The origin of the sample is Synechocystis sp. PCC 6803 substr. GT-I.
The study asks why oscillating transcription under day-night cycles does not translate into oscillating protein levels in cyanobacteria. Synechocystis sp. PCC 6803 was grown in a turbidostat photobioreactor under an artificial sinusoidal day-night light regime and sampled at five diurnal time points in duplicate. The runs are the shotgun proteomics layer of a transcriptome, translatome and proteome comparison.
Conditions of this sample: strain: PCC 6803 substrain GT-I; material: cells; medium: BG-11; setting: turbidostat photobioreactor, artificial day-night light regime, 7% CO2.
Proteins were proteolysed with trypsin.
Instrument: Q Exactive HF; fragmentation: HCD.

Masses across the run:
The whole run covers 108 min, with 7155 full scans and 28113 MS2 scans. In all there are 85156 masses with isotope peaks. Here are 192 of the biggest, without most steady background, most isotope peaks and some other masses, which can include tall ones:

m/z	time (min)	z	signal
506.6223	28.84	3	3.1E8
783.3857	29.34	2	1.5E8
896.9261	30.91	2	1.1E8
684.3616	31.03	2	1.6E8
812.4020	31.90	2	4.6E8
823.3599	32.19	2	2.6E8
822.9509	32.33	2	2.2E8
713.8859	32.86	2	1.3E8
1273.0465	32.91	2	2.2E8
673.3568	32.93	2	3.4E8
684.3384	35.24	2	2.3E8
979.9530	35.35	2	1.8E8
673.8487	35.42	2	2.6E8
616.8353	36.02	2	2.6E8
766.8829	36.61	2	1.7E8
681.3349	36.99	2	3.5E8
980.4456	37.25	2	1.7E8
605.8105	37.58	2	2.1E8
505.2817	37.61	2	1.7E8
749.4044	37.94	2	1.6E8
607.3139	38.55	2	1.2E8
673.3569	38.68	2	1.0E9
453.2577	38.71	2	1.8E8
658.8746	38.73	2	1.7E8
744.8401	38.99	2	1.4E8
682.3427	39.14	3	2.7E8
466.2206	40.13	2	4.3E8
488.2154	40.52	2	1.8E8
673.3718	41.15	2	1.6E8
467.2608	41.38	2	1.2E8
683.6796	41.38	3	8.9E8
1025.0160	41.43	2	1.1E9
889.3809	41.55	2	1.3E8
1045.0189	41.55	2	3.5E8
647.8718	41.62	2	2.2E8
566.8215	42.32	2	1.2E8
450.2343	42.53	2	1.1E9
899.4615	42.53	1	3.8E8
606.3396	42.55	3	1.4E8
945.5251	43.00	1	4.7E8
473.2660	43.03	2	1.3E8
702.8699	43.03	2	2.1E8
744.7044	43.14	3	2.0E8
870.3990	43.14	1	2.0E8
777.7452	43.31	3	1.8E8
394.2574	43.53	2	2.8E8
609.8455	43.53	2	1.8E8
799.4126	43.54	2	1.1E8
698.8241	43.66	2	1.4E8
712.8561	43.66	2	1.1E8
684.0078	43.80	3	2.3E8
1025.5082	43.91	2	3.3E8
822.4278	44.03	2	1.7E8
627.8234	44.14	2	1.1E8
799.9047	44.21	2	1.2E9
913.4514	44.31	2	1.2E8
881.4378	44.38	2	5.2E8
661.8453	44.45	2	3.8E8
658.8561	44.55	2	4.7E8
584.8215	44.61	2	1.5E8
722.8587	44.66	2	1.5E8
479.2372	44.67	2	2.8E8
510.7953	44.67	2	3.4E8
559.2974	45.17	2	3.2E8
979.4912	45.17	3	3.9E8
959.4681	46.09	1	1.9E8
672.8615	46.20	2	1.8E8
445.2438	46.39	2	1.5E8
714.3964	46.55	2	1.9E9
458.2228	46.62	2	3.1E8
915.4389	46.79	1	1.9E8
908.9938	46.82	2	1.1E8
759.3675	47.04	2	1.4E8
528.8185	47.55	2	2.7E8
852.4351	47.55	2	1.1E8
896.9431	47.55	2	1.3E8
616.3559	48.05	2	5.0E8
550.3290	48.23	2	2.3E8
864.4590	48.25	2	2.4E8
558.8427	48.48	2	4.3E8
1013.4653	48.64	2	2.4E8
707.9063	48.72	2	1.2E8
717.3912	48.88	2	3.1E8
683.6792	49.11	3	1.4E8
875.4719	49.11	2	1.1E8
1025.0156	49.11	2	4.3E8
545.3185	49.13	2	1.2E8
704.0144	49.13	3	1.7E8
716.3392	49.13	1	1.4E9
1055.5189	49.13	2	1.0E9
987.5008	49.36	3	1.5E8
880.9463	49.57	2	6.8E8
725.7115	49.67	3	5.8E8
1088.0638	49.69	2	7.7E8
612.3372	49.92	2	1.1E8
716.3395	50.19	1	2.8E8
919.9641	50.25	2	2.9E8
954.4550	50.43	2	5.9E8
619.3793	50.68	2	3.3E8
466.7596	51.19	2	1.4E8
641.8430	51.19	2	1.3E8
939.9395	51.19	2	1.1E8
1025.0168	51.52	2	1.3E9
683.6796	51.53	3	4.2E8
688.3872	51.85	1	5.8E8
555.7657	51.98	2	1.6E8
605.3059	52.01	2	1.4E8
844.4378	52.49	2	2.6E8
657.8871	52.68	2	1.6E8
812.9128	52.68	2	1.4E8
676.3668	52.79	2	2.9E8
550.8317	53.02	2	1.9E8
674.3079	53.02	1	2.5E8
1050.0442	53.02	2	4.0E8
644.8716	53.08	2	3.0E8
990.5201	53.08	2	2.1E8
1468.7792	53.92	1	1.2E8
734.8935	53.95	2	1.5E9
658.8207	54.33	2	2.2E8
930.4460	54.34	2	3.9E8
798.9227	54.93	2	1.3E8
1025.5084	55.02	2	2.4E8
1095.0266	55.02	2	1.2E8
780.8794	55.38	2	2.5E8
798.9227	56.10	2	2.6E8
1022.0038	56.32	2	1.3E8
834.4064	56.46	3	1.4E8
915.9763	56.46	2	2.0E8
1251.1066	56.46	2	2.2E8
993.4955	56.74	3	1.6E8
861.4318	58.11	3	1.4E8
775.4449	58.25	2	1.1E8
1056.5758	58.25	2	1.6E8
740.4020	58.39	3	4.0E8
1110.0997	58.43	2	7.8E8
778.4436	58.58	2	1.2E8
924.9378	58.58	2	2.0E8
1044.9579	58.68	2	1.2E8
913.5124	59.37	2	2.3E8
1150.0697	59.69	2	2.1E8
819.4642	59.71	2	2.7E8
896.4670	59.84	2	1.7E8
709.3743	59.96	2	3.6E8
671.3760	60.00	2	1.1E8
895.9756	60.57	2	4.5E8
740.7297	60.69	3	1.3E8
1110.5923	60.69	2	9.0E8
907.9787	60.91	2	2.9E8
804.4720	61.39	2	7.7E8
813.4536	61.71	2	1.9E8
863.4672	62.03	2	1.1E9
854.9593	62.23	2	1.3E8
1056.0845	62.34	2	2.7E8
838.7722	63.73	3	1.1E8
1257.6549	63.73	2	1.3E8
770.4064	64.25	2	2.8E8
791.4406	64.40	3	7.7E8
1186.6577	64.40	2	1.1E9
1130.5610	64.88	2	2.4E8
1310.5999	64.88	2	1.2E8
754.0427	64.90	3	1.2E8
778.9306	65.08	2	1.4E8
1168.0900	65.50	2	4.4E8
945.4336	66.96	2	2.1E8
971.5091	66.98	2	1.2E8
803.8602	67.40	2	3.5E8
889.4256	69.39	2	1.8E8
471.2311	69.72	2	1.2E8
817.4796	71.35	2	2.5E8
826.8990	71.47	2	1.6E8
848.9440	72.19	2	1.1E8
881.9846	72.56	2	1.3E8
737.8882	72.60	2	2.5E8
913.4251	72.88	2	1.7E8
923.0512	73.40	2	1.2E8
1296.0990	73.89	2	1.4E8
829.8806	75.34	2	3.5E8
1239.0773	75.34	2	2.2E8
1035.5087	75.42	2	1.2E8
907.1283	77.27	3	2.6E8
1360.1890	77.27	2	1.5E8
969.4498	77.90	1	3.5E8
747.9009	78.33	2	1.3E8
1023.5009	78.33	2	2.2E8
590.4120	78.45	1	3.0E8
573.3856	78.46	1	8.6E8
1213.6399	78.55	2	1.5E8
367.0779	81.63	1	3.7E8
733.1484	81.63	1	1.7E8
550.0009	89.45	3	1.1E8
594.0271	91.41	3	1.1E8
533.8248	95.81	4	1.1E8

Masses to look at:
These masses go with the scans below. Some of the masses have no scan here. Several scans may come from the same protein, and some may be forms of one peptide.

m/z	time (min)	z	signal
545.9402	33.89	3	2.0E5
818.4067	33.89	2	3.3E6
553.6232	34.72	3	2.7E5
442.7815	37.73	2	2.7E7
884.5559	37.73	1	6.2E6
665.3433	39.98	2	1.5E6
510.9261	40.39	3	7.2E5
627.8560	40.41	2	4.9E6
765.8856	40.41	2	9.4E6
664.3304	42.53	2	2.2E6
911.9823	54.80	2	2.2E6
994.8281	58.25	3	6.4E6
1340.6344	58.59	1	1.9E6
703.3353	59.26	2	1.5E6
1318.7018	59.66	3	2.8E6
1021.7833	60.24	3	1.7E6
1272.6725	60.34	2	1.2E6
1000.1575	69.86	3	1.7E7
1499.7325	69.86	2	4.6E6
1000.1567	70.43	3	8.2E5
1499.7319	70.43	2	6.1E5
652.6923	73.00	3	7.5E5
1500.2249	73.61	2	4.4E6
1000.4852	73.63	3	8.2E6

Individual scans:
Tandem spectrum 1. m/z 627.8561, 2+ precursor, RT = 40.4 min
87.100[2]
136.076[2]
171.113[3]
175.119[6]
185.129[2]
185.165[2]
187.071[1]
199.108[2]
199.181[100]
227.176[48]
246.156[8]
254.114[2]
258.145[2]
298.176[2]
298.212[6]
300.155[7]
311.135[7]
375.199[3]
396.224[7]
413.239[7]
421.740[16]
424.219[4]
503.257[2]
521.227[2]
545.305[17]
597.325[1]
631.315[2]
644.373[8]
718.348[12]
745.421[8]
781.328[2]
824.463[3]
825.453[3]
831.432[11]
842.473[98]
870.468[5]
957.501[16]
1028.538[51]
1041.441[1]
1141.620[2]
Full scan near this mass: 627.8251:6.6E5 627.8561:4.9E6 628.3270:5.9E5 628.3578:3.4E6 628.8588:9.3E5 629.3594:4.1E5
Potential peptides:
* LIADPTVGIEAR - 99%
From: Isoaspartyl peptidase/L-asparaginase (sll0422, P74383)
Annotation: internal-GI 171.113, y1 175.119, internal-IA 185.129, internal-AD 187.071, internal-PT 199.108, a2 199.181, b2 227.176, y2 246.156, internal-TVG 258.145, internal-PTV 298.176, b3 298.212, internal-IAD 300.155, y3 375.199, b4 413.239, y8^2 421.740, y5 545.305, internal-PTVGIE 597.325, y6 644.373, y7 745.421, y8-H2O 824.463, y8-NH3 825.453, y8 842.473, y9 957.501, y10 1028.538, y11 1141.620

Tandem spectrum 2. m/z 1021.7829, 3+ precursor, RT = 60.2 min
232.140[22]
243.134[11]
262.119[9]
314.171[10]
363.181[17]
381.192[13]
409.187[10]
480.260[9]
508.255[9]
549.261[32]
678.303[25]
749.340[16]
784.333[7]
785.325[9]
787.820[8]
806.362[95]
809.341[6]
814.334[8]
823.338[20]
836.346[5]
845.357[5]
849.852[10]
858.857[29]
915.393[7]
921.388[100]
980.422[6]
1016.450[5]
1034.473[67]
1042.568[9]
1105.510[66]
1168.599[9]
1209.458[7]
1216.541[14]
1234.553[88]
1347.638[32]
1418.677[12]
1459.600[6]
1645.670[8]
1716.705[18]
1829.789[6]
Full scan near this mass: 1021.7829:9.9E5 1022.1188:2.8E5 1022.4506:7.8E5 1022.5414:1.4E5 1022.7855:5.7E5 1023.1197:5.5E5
Potential peptides:
* GFGFVEM[Oxidation]SSDKEEDAAIEALDGAEWMGR - 99%
From: RNA-binding protein (ssr1480, P73557)
Annotation: y2 232.140, internal-IE 243.134, b3 262.119, internal-AIE 314.171, y3 363.181, a4 381.192, b4 409.187, a5 480.260, b5 508.255, y4 549.261, y5 678.303, y6 749.340, b7 784.333, b14^2 787.820, y7 806.362, b15-H2O^2 814.334, b15^2 823.338, b16-H2O^2 849.852, b16^2 858.857, b17^2 915.393, y8 921.388, y9 1034.473, y10 1105.510, y11-H2O 1216.541, y11 1234.553, y12 1347.638, y13 1418.677, b13 1459.600, b15 1645.670, b16 1716.705, b17 1829.789

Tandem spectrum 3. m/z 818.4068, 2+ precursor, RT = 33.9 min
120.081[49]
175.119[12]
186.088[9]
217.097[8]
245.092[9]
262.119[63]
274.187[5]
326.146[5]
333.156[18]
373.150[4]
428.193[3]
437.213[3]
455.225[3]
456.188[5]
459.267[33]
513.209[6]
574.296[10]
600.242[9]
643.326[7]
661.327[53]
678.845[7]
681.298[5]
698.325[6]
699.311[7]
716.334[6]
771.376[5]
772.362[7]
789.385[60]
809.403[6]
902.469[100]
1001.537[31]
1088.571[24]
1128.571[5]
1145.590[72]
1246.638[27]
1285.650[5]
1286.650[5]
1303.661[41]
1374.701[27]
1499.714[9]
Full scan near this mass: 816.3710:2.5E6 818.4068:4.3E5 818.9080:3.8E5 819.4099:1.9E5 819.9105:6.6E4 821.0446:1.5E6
Potential peptides:
* FNAGTGSVLQSDGQVR - 99%
From: Isoaspartyl peptidase/L-asparaginase (sll0422, P74383)
Annotation: F immonium 120.081, y1 175.119, internal-NA 186.088, b2-NH3 245.092, b2 262.119, y2 274.187, b3 333.156, b4-NH3 373.150, y4 459.267, y5 574.296, y6 661.327, y14-H2O^2 678.845, b8-H2O 716.334, y7-H2O 771.376, y7-NH3 772.362, y7 789.385, prec-H2O^2 809.403, y8 902.469, y9 1001.537, y10 1088.571, y11-NH3 1128.571, y11 1145.590, y12 1246.638, y13-H2O 1285.650, y13-H2O iso1 1286.650, y13 1303.661, y14 1374.701

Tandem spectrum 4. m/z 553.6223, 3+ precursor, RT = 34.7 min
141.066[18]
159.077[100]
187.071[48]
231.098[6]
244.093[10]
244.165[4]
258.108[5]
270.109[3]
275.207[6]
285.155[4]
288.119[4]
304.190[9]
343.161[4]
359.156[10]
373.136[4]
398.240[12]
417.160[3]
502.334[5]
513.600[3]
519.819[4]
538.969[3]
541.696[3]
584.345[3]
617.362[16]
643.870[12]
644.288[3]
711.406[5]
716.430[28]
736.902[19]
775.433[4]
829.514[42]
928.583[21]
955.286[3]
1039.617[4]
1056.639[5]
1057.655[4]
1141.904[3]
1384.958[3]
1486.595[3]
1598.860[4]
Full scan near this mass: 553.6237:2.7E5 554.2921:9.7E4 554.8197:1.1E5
Potential peptides:
* DAGETEQVIVDQVKK - 99%
From: Triosephosphate isomerase (tpiA, Q59994)
Annotation: a2 159.077, b2 187.071, internal-ET 231.098, b3 244.093, internal-EQ 258.108, internal-GET-H2O 270.109, y2 275.207, internal-GET 288.119, internal-VDQ 343.161, internal-TEQ 359.156, b4 373.136, internal-GETE 417.160, y4 502.334, y9-H2O^2 519.819, y10-H2O^2 584.345, y5 617.362, y11^2 643.870, y6 716.430, y13^2 736.902, y7 829.514, y8 928.583, y9-NH3 1039.617, y9 1056.639

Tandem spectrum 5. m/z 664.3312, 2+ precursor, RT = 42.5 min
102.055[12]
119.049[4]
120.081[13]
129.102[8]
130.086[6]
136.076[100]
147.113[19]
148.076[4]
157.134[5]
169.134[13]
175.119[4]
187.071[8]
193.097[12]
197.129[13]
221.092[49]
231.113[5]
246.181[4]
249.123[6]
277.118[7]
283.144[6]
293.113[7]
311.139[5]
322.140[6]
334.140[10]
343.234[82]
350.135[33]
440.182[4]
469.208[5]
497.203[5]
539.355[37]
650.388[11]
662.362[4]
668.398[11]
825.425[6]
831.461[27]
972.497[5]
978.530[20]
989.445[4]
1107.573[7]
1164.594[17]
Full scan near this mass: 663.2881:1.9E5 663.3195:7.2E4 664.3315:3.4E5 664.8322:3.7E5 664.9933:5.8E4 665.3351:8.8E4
Potential peptides:
* YGEFYEPVPVK - 99%
From: Slr0793 protein (slr0793, Q55934)
Annotation: E immonium 102.055, F immonium 120.081, y1-H2O 129.102, y1-NH3 130.086, Y immonium 136.076, y1 147.113, internal-PV-CO 169.134, internal-GE 187.071, a2 193.097, internal-PV 197.129, b2 221.092, y2 246.181, internal-EF-CO 249.123, internal-EF 277.118, internal-FY-CO 283.144, internal-YE 293.113, internal-FY 311.139, a3 322.140, internal-GEF 334.140, y3 343.234, b3 350.135, internal-EFY 440.182, a4 469.208, b4 497.203, y5 539.355, y6-H2O 650.388, y6 668.398, y7 831.461, y8 978.530, y9 1107.573, y10 1164.594

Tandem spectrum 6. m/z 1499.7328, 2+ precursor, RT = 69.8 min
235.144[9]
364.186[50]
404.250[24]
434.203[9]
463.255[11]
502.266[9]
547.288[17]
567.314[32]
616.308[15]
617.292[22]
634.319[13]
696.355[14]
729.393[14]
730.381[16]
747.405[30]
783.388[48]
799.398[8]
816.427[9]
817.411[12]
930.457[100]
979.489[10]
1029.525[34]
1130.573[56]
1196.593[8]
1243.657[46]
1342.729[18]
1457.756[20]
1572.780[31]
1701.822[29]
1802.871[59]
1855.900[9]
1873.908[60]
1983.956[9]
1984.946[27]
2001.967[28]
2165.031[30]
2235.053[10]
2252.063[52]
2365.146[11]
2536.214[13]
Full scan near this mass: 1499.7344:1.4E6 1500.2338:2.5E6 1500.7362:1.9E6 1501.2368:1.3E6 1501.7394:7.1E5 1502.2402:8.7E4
Potential peptides:
* SIYVGNLSYQATEDDVLTVFSEYGTVK - 99%
From: RNA-binding protein (ssr1480, P73557)
Annotation: b3 364.186, y4 404.250, internal-YVGN 434.203, b4 463.255, b5-H2O 502.266, y5 567.314, b6-H2O 616.308, b6-NH3 617.292, b6 634.319, y6 696.355, b7-NH3 730.381, b7 747.405, y7 783.388, b8-H2O 816.427, b8-NH3 817.411, y8 930.457, b9-H2O 979.489, y9 1029.525, y10 1130.573, b11 1196.593, y11 1243.657, y12 1342.729, y13 1457.756, y14 1572.780, y15 1701.822, y16 1802.871, y17-H2O 1855.900, y17 1873.908, y18-H2O 1983.956, y18-NH3 1984.946, y18 2001.967, y19 2165.031, y20-NH3 2235.053, y20 2252.063, y21 2365.146, y23 2536.214

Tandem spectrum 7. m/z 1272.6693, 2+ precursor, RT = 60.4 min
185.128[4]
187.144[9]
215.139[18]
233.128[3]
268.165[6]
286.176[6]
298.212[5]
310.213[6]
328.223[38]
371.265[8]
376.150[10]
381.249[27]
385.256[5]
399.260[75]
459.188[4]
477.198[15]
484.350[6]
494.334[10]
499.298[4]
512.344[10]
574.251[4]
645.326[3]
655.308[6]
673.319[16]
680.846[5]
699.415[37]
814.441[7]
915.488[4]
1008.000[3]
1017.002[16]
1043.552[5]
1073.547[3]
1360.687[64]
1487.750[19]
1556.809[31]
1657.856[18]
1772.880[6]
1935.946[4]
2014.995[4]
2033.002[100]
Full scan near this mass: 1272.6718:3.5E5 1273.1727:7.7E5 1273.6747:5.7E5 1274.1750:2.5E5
Potential peptides: no reliable match

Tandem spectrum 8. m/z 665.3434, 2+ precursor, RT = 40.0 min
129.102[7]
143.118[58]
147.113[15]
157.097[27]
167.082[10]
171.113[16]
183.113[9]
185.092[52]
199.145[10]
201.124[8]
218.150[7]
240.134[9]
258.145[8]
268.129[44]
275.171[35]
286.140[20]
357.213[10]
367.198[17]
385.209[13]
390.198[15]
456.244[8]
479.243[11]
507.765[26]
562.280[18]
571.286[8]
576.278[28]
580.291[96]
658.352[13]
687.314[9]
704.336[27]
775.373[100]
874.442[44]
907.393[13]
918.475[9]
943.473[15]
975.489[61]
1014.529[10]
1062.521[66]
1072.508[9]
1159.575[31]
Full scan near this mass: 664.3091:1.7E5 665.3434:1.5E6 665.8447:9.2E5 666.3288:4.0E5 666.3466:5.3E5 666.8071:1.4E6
Potential peptides:
* GLPSTVAQWDGAK - 99%
From: L-threonylcarbamoyladenylate synthase (sll1866, P74144)
Annotation: y1-H2O 129.102, a2 143.118, y1 147.113, internal-PS-CO 157.097, internal-PS-H2O 167.082, b2 171.113, internal-PS 185.092, y2-NH3 201.124, y2 218.150, y3-NH3 258.145, internal-PST-H2O 268.129, y3 275.171, internal-PST 286.140, internal-PSTV 385.209, y4 390.198, b5 456.244, y9-H2O^2 479.243, y11-H2O^2 571.286, y5 576.278, y11^2 580.291, y6-NH3 687.314, y6 704.336, y7 775.373, y8 874.442, y9 975.489, y10 1062.521, y11 1159.575

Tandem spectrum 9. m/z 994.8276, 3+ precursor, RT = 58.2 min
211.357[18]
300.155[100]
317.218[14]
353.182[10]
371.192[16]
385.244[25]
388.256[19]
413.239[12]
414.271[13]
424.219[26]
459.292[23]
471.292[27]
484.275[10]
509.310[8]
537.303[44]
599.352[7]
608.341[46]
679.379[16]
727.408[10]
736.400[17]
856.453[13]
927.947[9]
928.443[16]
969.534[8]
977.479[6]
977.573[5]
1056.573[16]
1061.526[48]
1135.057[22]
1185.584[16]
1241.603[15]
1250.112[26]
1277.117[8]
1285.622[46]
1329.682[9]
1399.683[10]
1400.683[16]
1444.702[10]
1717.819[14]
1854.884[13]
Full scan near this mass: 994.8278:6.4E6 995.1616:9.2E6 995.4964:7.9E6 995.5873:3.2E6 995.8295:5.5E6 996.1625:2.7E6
Potential peptides:
* LADIAETFPAVHC[Carbamidomethyl]LDC[Carbamidomethyl]LSLEQQGPIGK - 99%
From: L-threonylcarbamoyladenylate synthase (sll1866, P74144)
Annotation: b3 300.155, y3 317.218, internal-LEQ-H2O 353.182, internal-LEQ 371.192, a4 385.244, b4 413.239, y4 414.271, y5 471.292, b5 484.275, y6 599.352, y7 727.408, y8 856.453, y16^2 927.947, y16^2 iso1 928.443, y9 969.534, y17^2 977.479, y10 1056.573, y19^2 1061.526, y20^2 1135.057, y21^2 1185.584, y22^2 1250.112, y23-NH3^2 1277.117, y23^2 1285.622, y12 1329.682, y25^2 1399.683, y13 1444.702, y15 1717.819, y16 1854.884

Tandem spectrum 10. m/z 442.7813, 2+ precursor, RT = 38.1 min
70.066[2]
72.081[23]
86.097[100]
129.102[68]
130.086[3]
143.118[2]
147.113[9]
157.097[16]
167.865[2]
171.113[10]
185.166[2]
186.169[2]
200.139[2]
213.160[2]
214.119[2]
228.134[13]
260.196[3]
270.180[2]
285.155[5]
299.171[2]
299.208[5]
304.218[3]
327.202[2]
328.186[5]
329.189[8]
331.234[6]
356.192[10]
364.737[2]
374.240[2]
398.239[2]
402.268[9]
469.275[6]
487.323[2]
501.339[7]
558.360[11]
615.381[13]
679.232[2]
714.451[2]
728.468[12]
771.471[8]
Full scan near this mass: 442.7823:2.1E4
Potential peptides:
* LGGVALNLK - 99%
From: Slr1166 protein (slr1166, P74242)
Annotation: V immonium 72.081, L/I immonium 86.097, y1-H2O 129.102, y1-NH3 130.086, a2 143.118, y1 147.113, b2 171.113, a3 200.139, internal-GGV 214.119, b3 228.134, y2 260.196, internal-GGVA 285.155, internal-ALN 299.171, a4 299.208, b4 327.202, y3 374.240, b5 398.239, y4 487.323, y5 558.360, y7 714.451, y8 771.471
Likely also present: GVLNVAAIK/2 at m/z 442.78, with b2 157.097, b3 270.180, y3 331.234, y4 402.268, y5 501.339, y6 615.381, y7 728.468

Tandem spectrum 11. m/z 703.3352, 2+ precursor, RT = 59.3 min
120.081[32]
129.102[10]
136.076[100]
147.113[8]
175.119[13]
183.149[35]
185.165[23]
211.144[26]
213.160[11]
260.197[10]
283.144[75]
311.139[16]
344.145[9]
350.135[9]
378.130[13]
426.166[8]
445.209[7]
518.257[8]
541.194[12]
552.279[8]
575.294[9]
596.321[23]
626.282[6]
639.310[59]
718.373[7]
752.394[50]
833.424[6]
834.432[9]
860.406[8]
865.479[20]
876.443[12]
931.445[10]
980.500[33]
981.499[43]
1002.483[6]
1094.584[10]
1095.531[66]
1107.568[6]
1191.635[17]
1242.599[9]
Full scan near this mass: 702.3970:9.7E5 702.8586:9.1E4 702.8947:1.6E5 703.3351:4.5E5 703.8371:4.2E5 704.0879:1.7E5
Potential peptides:
* YFDDLISTFER - 99%
From: SrrA (srrA, P73325)
Annotation: F immonium 120.081, Y immonium 136.076, y1 175.119, a2 283.144, b2 311.139, internal-DDL 344.145, internal-FDD 378.130, b3 426.166, b4 541.194, y4 552.279, y5 639.310, y6 752.394, y7 865.479, y8 980.500, y9 1095.531, y10 1242.599

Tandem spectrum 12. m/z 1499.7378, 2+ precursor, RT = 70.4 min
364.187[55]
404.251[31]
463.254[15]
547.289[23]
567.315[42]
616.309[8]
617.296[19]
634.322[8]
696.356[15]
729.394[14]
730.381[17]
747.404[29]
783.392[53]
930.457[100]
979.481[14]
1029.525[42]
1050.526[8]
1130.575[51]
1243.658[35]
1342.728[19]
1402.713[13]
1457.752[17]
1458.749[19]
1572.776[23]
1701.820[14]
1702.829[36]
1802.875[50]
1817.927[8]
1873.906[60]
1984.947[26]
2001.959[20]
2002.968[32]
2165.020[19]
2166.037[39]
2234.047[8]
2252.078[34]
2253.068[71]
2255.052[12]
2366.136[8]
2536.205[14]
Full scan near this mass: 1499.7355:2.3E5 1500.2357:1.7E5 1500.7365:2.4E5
Same precursor as scan 6. Recurring here: that scan's y14, y15, y16, y17, y18, y19, y20 and y23.
Potential peptides:
* SIYVGNLSYQATEDDVLTVFSEYGTVK - 99%
From: RNA-binding protein (ssr1480, P73557)
Annotation: b3 364.187, y4 404.251, b4 463.254, y5 567.315, b6-H2O 616.309, b6-NH3 617.296, b6 634.322, y6 696.356, b7-NH3 730.381, b7 747.404, y7 783.392, y8 930.457, b9-H2O 979.481, y9 1029.525, y10 1130.575, y11 1243.658, y12 1342.728, y13 1457.752, y13 iso1 1458.749, y14 1572.776, y15 1701.820, y16 1802.875, y17 1873.906, y18-NH3 1984.947, y18 2001.959, y18 iso1 2002.968, y19 2165.020, y19 iso1 2166.037, y20-H2O 2234.047, y20 2252.078, y20 iso1 2253.068, y23 2536.205

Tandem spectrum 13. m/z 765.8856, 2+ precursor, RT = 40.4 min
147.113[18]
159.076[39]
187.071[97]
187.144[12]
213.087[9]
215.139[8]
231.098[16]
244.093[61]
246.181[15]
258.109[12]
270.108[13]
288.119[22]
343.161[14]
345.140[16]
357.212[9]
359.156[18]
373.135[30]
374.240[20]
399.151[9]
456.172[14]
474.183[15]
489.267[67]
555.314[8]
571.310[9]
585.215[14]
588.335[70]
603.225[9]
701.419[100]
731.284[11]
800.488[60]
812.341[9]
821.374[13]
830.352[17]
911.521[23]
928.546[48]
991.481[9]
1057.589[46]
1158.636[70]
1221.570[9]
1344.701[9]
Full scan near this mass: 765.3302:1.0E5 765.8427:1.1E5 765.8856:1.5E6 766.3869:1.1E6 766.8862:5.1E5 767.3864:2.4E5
Compared with scan 4, this peptide measures about 128.09 Da lighter. Shared peaks include that scan's b2, b3 and b4. Shifted by that mass: scan 4's y4 to 374.240 (y3 here), y5 to 489.267 (y4 here), y6 to 588.335 (y5 here), y7 to 701.419 (y6 here), y8 to 800.488 (y7 here).
Potential peptides:
* DAGETEQVIVDQVK - 99%
From: Triosephosphate isomerase (tpiA, Q59994)
Annotation: y1 147.113, a2 159.076, b2 187.071, internal-ET-H2O 213.087, internal-ET 231.098, b3 244.093, y2 246.181, internal-EQ 258.109, internal-GET-H2O 270.108, internal-GET 288.119, internal-VDQ 343.161, a4 345.140, y3-NH3 357.212, internal-TEQ 359.156, b4 373.135, y3 374.240, b5-H2O 456.172, b5 474.183, y4 489.267, y5-NH3 571.310, b6-H2O 585.215, y5 588.335, b6 603.225, y6 701.419, b7 731.284, y7 800.488, b8-H2O 812.341, b8 830.352, y8-NH3 911.521, y8 928.546, y9 1057.589, y10 1158.636, y12 1344.701

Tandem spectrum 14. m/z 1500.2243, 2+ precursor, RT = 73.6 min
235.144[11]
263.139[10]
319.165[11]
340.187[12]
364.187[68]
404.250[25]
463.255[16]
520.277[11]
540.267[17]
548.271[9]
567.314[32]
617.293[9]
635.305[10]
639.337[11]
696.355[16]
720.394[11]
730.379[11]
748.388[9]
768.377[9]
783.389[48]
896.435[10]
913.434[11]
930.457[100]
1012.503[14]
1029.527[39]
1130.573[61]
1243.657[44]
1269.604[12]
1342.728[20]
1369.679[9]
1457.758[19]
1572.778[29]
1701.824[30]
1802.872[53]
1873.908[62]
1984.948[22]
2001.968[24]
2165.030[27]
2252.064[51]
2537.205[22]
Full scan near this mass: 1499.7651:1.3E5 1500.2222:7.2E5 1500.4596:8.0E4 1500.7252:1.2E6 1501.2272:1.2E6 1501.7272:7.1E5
Relative to scan 12, this peptide measures about 0.97 Da heavier. Shared peaks include that scan's y13, y14, y15, y16, y17, y18, y19 and y20. Moved by the same mass: scan 12's b6 to 635.305, b7 to 748.388, y23 to 2537.205.
Potential peptides:
* SIYVGN[Deamidated]LSYQATEDDVLTVFSEYGTVK - 99%
From: RNA-binding protein (ssr1480, P73557)
Annotation: internal-YV-CO 235.144, internal-YV 263.139, b3 364.187, y4 404.250, b4 463.255, b5 520.277, y5 567.314, b6-H2O 617.293, b6 635.305, y6 696.355, a7 720.394, b7-H2O 730.379, b7 748.388, y7 783.389, y8-NH3 913.434, y8 930.457, y9-NH3 1012.503, y9 1029.527, y10 1130.573, y11 1243.657, y12 1342.728, y13 1457.758, y14 1572.778, y15 1701.824, y16 1802.872, y17 1873.908, y18-NH3 1984.948, y18 2001.968, y19 2165.030, y20 2252.064, y23 2537.205

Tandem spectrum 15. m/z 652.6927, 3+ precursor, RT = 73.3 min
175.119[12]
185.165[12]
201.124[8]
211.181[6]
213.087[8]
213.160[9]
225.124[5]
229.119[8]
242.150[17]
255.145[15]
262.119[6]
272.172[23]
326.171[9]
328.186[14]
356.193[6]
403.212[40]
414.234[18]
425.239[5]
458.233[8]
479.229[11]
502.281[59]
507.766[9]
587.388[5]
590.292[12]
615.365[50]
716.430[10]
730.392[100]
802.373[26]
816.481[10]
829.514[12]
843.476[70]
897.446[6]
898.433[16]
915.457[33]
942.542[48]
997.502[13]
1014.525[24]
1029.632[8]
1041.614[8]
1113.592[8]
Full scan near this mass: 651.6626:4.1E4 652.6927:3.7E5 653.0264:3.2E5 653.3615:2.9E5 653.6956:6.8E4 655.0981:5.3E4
Potential peptides:
* LQNFSPDLVVLDIVMPR - 99%
From: CheY subfamily (slr1042, P73006)
Annotation: y1 175.119, internal-LV-CO 185.165, internal-DL-CO 201.124, internal-PD 213.087, internal-LV 213.160, b2-NH3 225.124, internal-DL 229.119, b2 242.150, y2-NH3 255.145, internal-NF 262.119, y2 272.172, internal-PDL 326.171, internal-DLV 328.186, b3 356.193, y3 403.212, internal-PDLV 425.239, y4 502.281, b5 590.292, y5 615.365, y6 730.392, b7 802.373, y7 843.476, b8-H2O 897.446, b8-NH3 898.433, b8 915.457, y8 942.542, b9-NH3 997.502, b9 1014.525, y9 1041.614, b10 1113.592

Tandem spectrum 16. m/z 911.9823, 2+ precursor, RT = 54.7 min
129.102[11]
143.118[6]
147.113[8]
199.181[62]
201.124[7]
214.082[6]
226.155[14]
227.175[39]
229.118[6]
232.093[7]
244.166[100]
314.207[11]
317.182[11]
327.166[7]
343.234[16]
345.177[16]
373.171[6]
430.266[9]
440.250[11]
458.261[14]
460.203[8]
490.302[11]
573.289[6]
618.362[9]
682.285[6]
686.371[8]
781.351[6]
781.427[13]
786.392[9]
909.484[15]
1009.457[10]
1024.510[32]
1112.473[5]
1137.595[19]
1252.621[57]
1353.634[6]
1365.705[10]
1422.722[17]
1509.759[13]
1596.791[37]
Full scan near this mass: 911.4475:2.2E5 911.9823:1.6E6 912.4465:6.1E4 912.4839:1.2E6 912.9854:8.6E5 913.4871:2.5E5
Potential peptides:
* ILSSGIDLDQYQFVPK - 99%
From: Slr1166 protein (slr1166, P74242)
Annotation: y1-H2O 129.102, y1 147.113, a2 199.181, internal-LS 201.124, internal-SSG-H2O 214.082, y2-H2O 226.155, b2 227.175, internal-ID 229.118, internal-SSG 232.093, y2 244.166, b3 314.207, y3 343.234, internal-LSSG 345.177, internal-SGID 373.171, a5 430.266, b5-H2O 440.250, b5 458.261, y4 490.302, y5 618.362, b7 686.371, y6 781.427, y7 909.484, y8 1024.510, y9 1137.595, y10 1252.621, y11 1365.705, y12 1422.722, y13 1509.759, y14 1596.791

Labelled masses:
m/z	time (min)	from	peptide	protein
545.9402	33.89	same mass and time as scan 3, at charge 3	FNAGTGSVLQSDGQVR	sll0422
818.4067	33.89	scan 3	FNAGTGSVLQSDGQVR	sll0422
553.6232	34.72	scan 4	DAGETEQVIVDQVKK	tpiA
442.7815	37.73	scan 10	LGGVALNLK	Slr1166 protein (P74242)
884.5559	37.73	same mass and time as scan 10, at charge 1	LGGVALNLK	Slr1166 protein (P74242)
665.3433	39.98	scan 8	GLPSTVAQWDGAK	L-threonylcarbamoyladenylate synthase (P74144)
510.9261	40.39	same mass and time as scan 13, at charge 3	DAGETEQVIVDQVK	tpiA
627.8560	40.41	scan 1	LIADPTVGIEAR	sll0422
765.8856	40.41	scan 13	DAGETEQVIVDQVK	tpiA
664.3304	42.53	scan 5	YGEFYEPVPVK	Slr0793 protein (Q55934)
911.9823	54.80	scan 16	ILSSGIDLDQYQFVPK	Slr1166 protein (P74242)
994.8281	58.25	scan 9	LADIAETFPAVHC[Carbamidomethyl]LDC[Carbamidomethyl]LSLEQQGPIGK	L-threonylcarbamoyladenylate synthase (P74144)
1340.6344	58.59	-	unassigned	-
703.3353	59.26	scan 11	YFDDLISTFER	srrA
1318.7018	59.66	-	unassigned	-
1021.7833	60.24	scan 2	GFGFVEM[Oxidation]SSDKEEDAAIEALDGAEWMGR	RNA-binding protein (P73557)
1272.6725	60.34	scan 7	unassigned	-
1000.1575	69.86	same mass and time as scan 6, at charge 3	SIYVGNLSYQATEDDVLTVFSEYGTVK	RNA-binding protein (P73557)
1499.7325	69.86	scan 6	SIYVGNLSYQATEDDVLTVFSEYGTVK	RNA-binding protein (P73557)
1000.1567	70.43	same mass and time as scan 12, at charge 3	SIYVGNLSYQATEDDVLTVFSEYGTVK	RNA-binding protein (P73557)
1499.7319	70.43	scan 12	SIYVGNLSYQATEDDVLTVFSEYGTVK	RNA-binding protein (P73557)
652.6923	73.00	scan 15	LQNFSPDLVVLDIVMPR	CheY subfamily (P73006)
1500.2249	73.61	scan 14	SIYVGN[Deamidated]LSYQATEDDVLTVFSEYGTVK	RNA-binding protein (P73557)
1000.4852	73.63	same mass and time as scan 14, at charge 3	SIYVGN[Deamidated]LSYQATEDDVLTVFSEYGTVK	RNA-binding protein (P73557)

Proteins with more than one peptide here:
- Scans 1 and 3: 2 peptides of Isoaspartyl peptidase/L-asparaginase (sll0422, P74383). These scans cover residues 61-76 and 159-170 of its 329 residues.
- Scans 2, 6, 12 and 14: 2 peptides of RNA-binding protein (ssr1480, P73557). These scans cover residues 2-28 and 43-70 of its 83 residues.
- Scans 4 and 13: 2 peptides of Triosephosphate isomerase (tpiA, Q59994). These scans cover residues 136-150 of its 242 residues.
- Scans 8 and 9: 2 peptides of L-threonylcarbamoyladenylate synthase (sll1866, P74144). These scans cover residues 145-184 of its 199 residues.
- Scans 10 and 16: 2 peptides of Slr1166 protein (slr1166, P74242). These scans cover residues 18-26 and 166-181 of its 354 residues.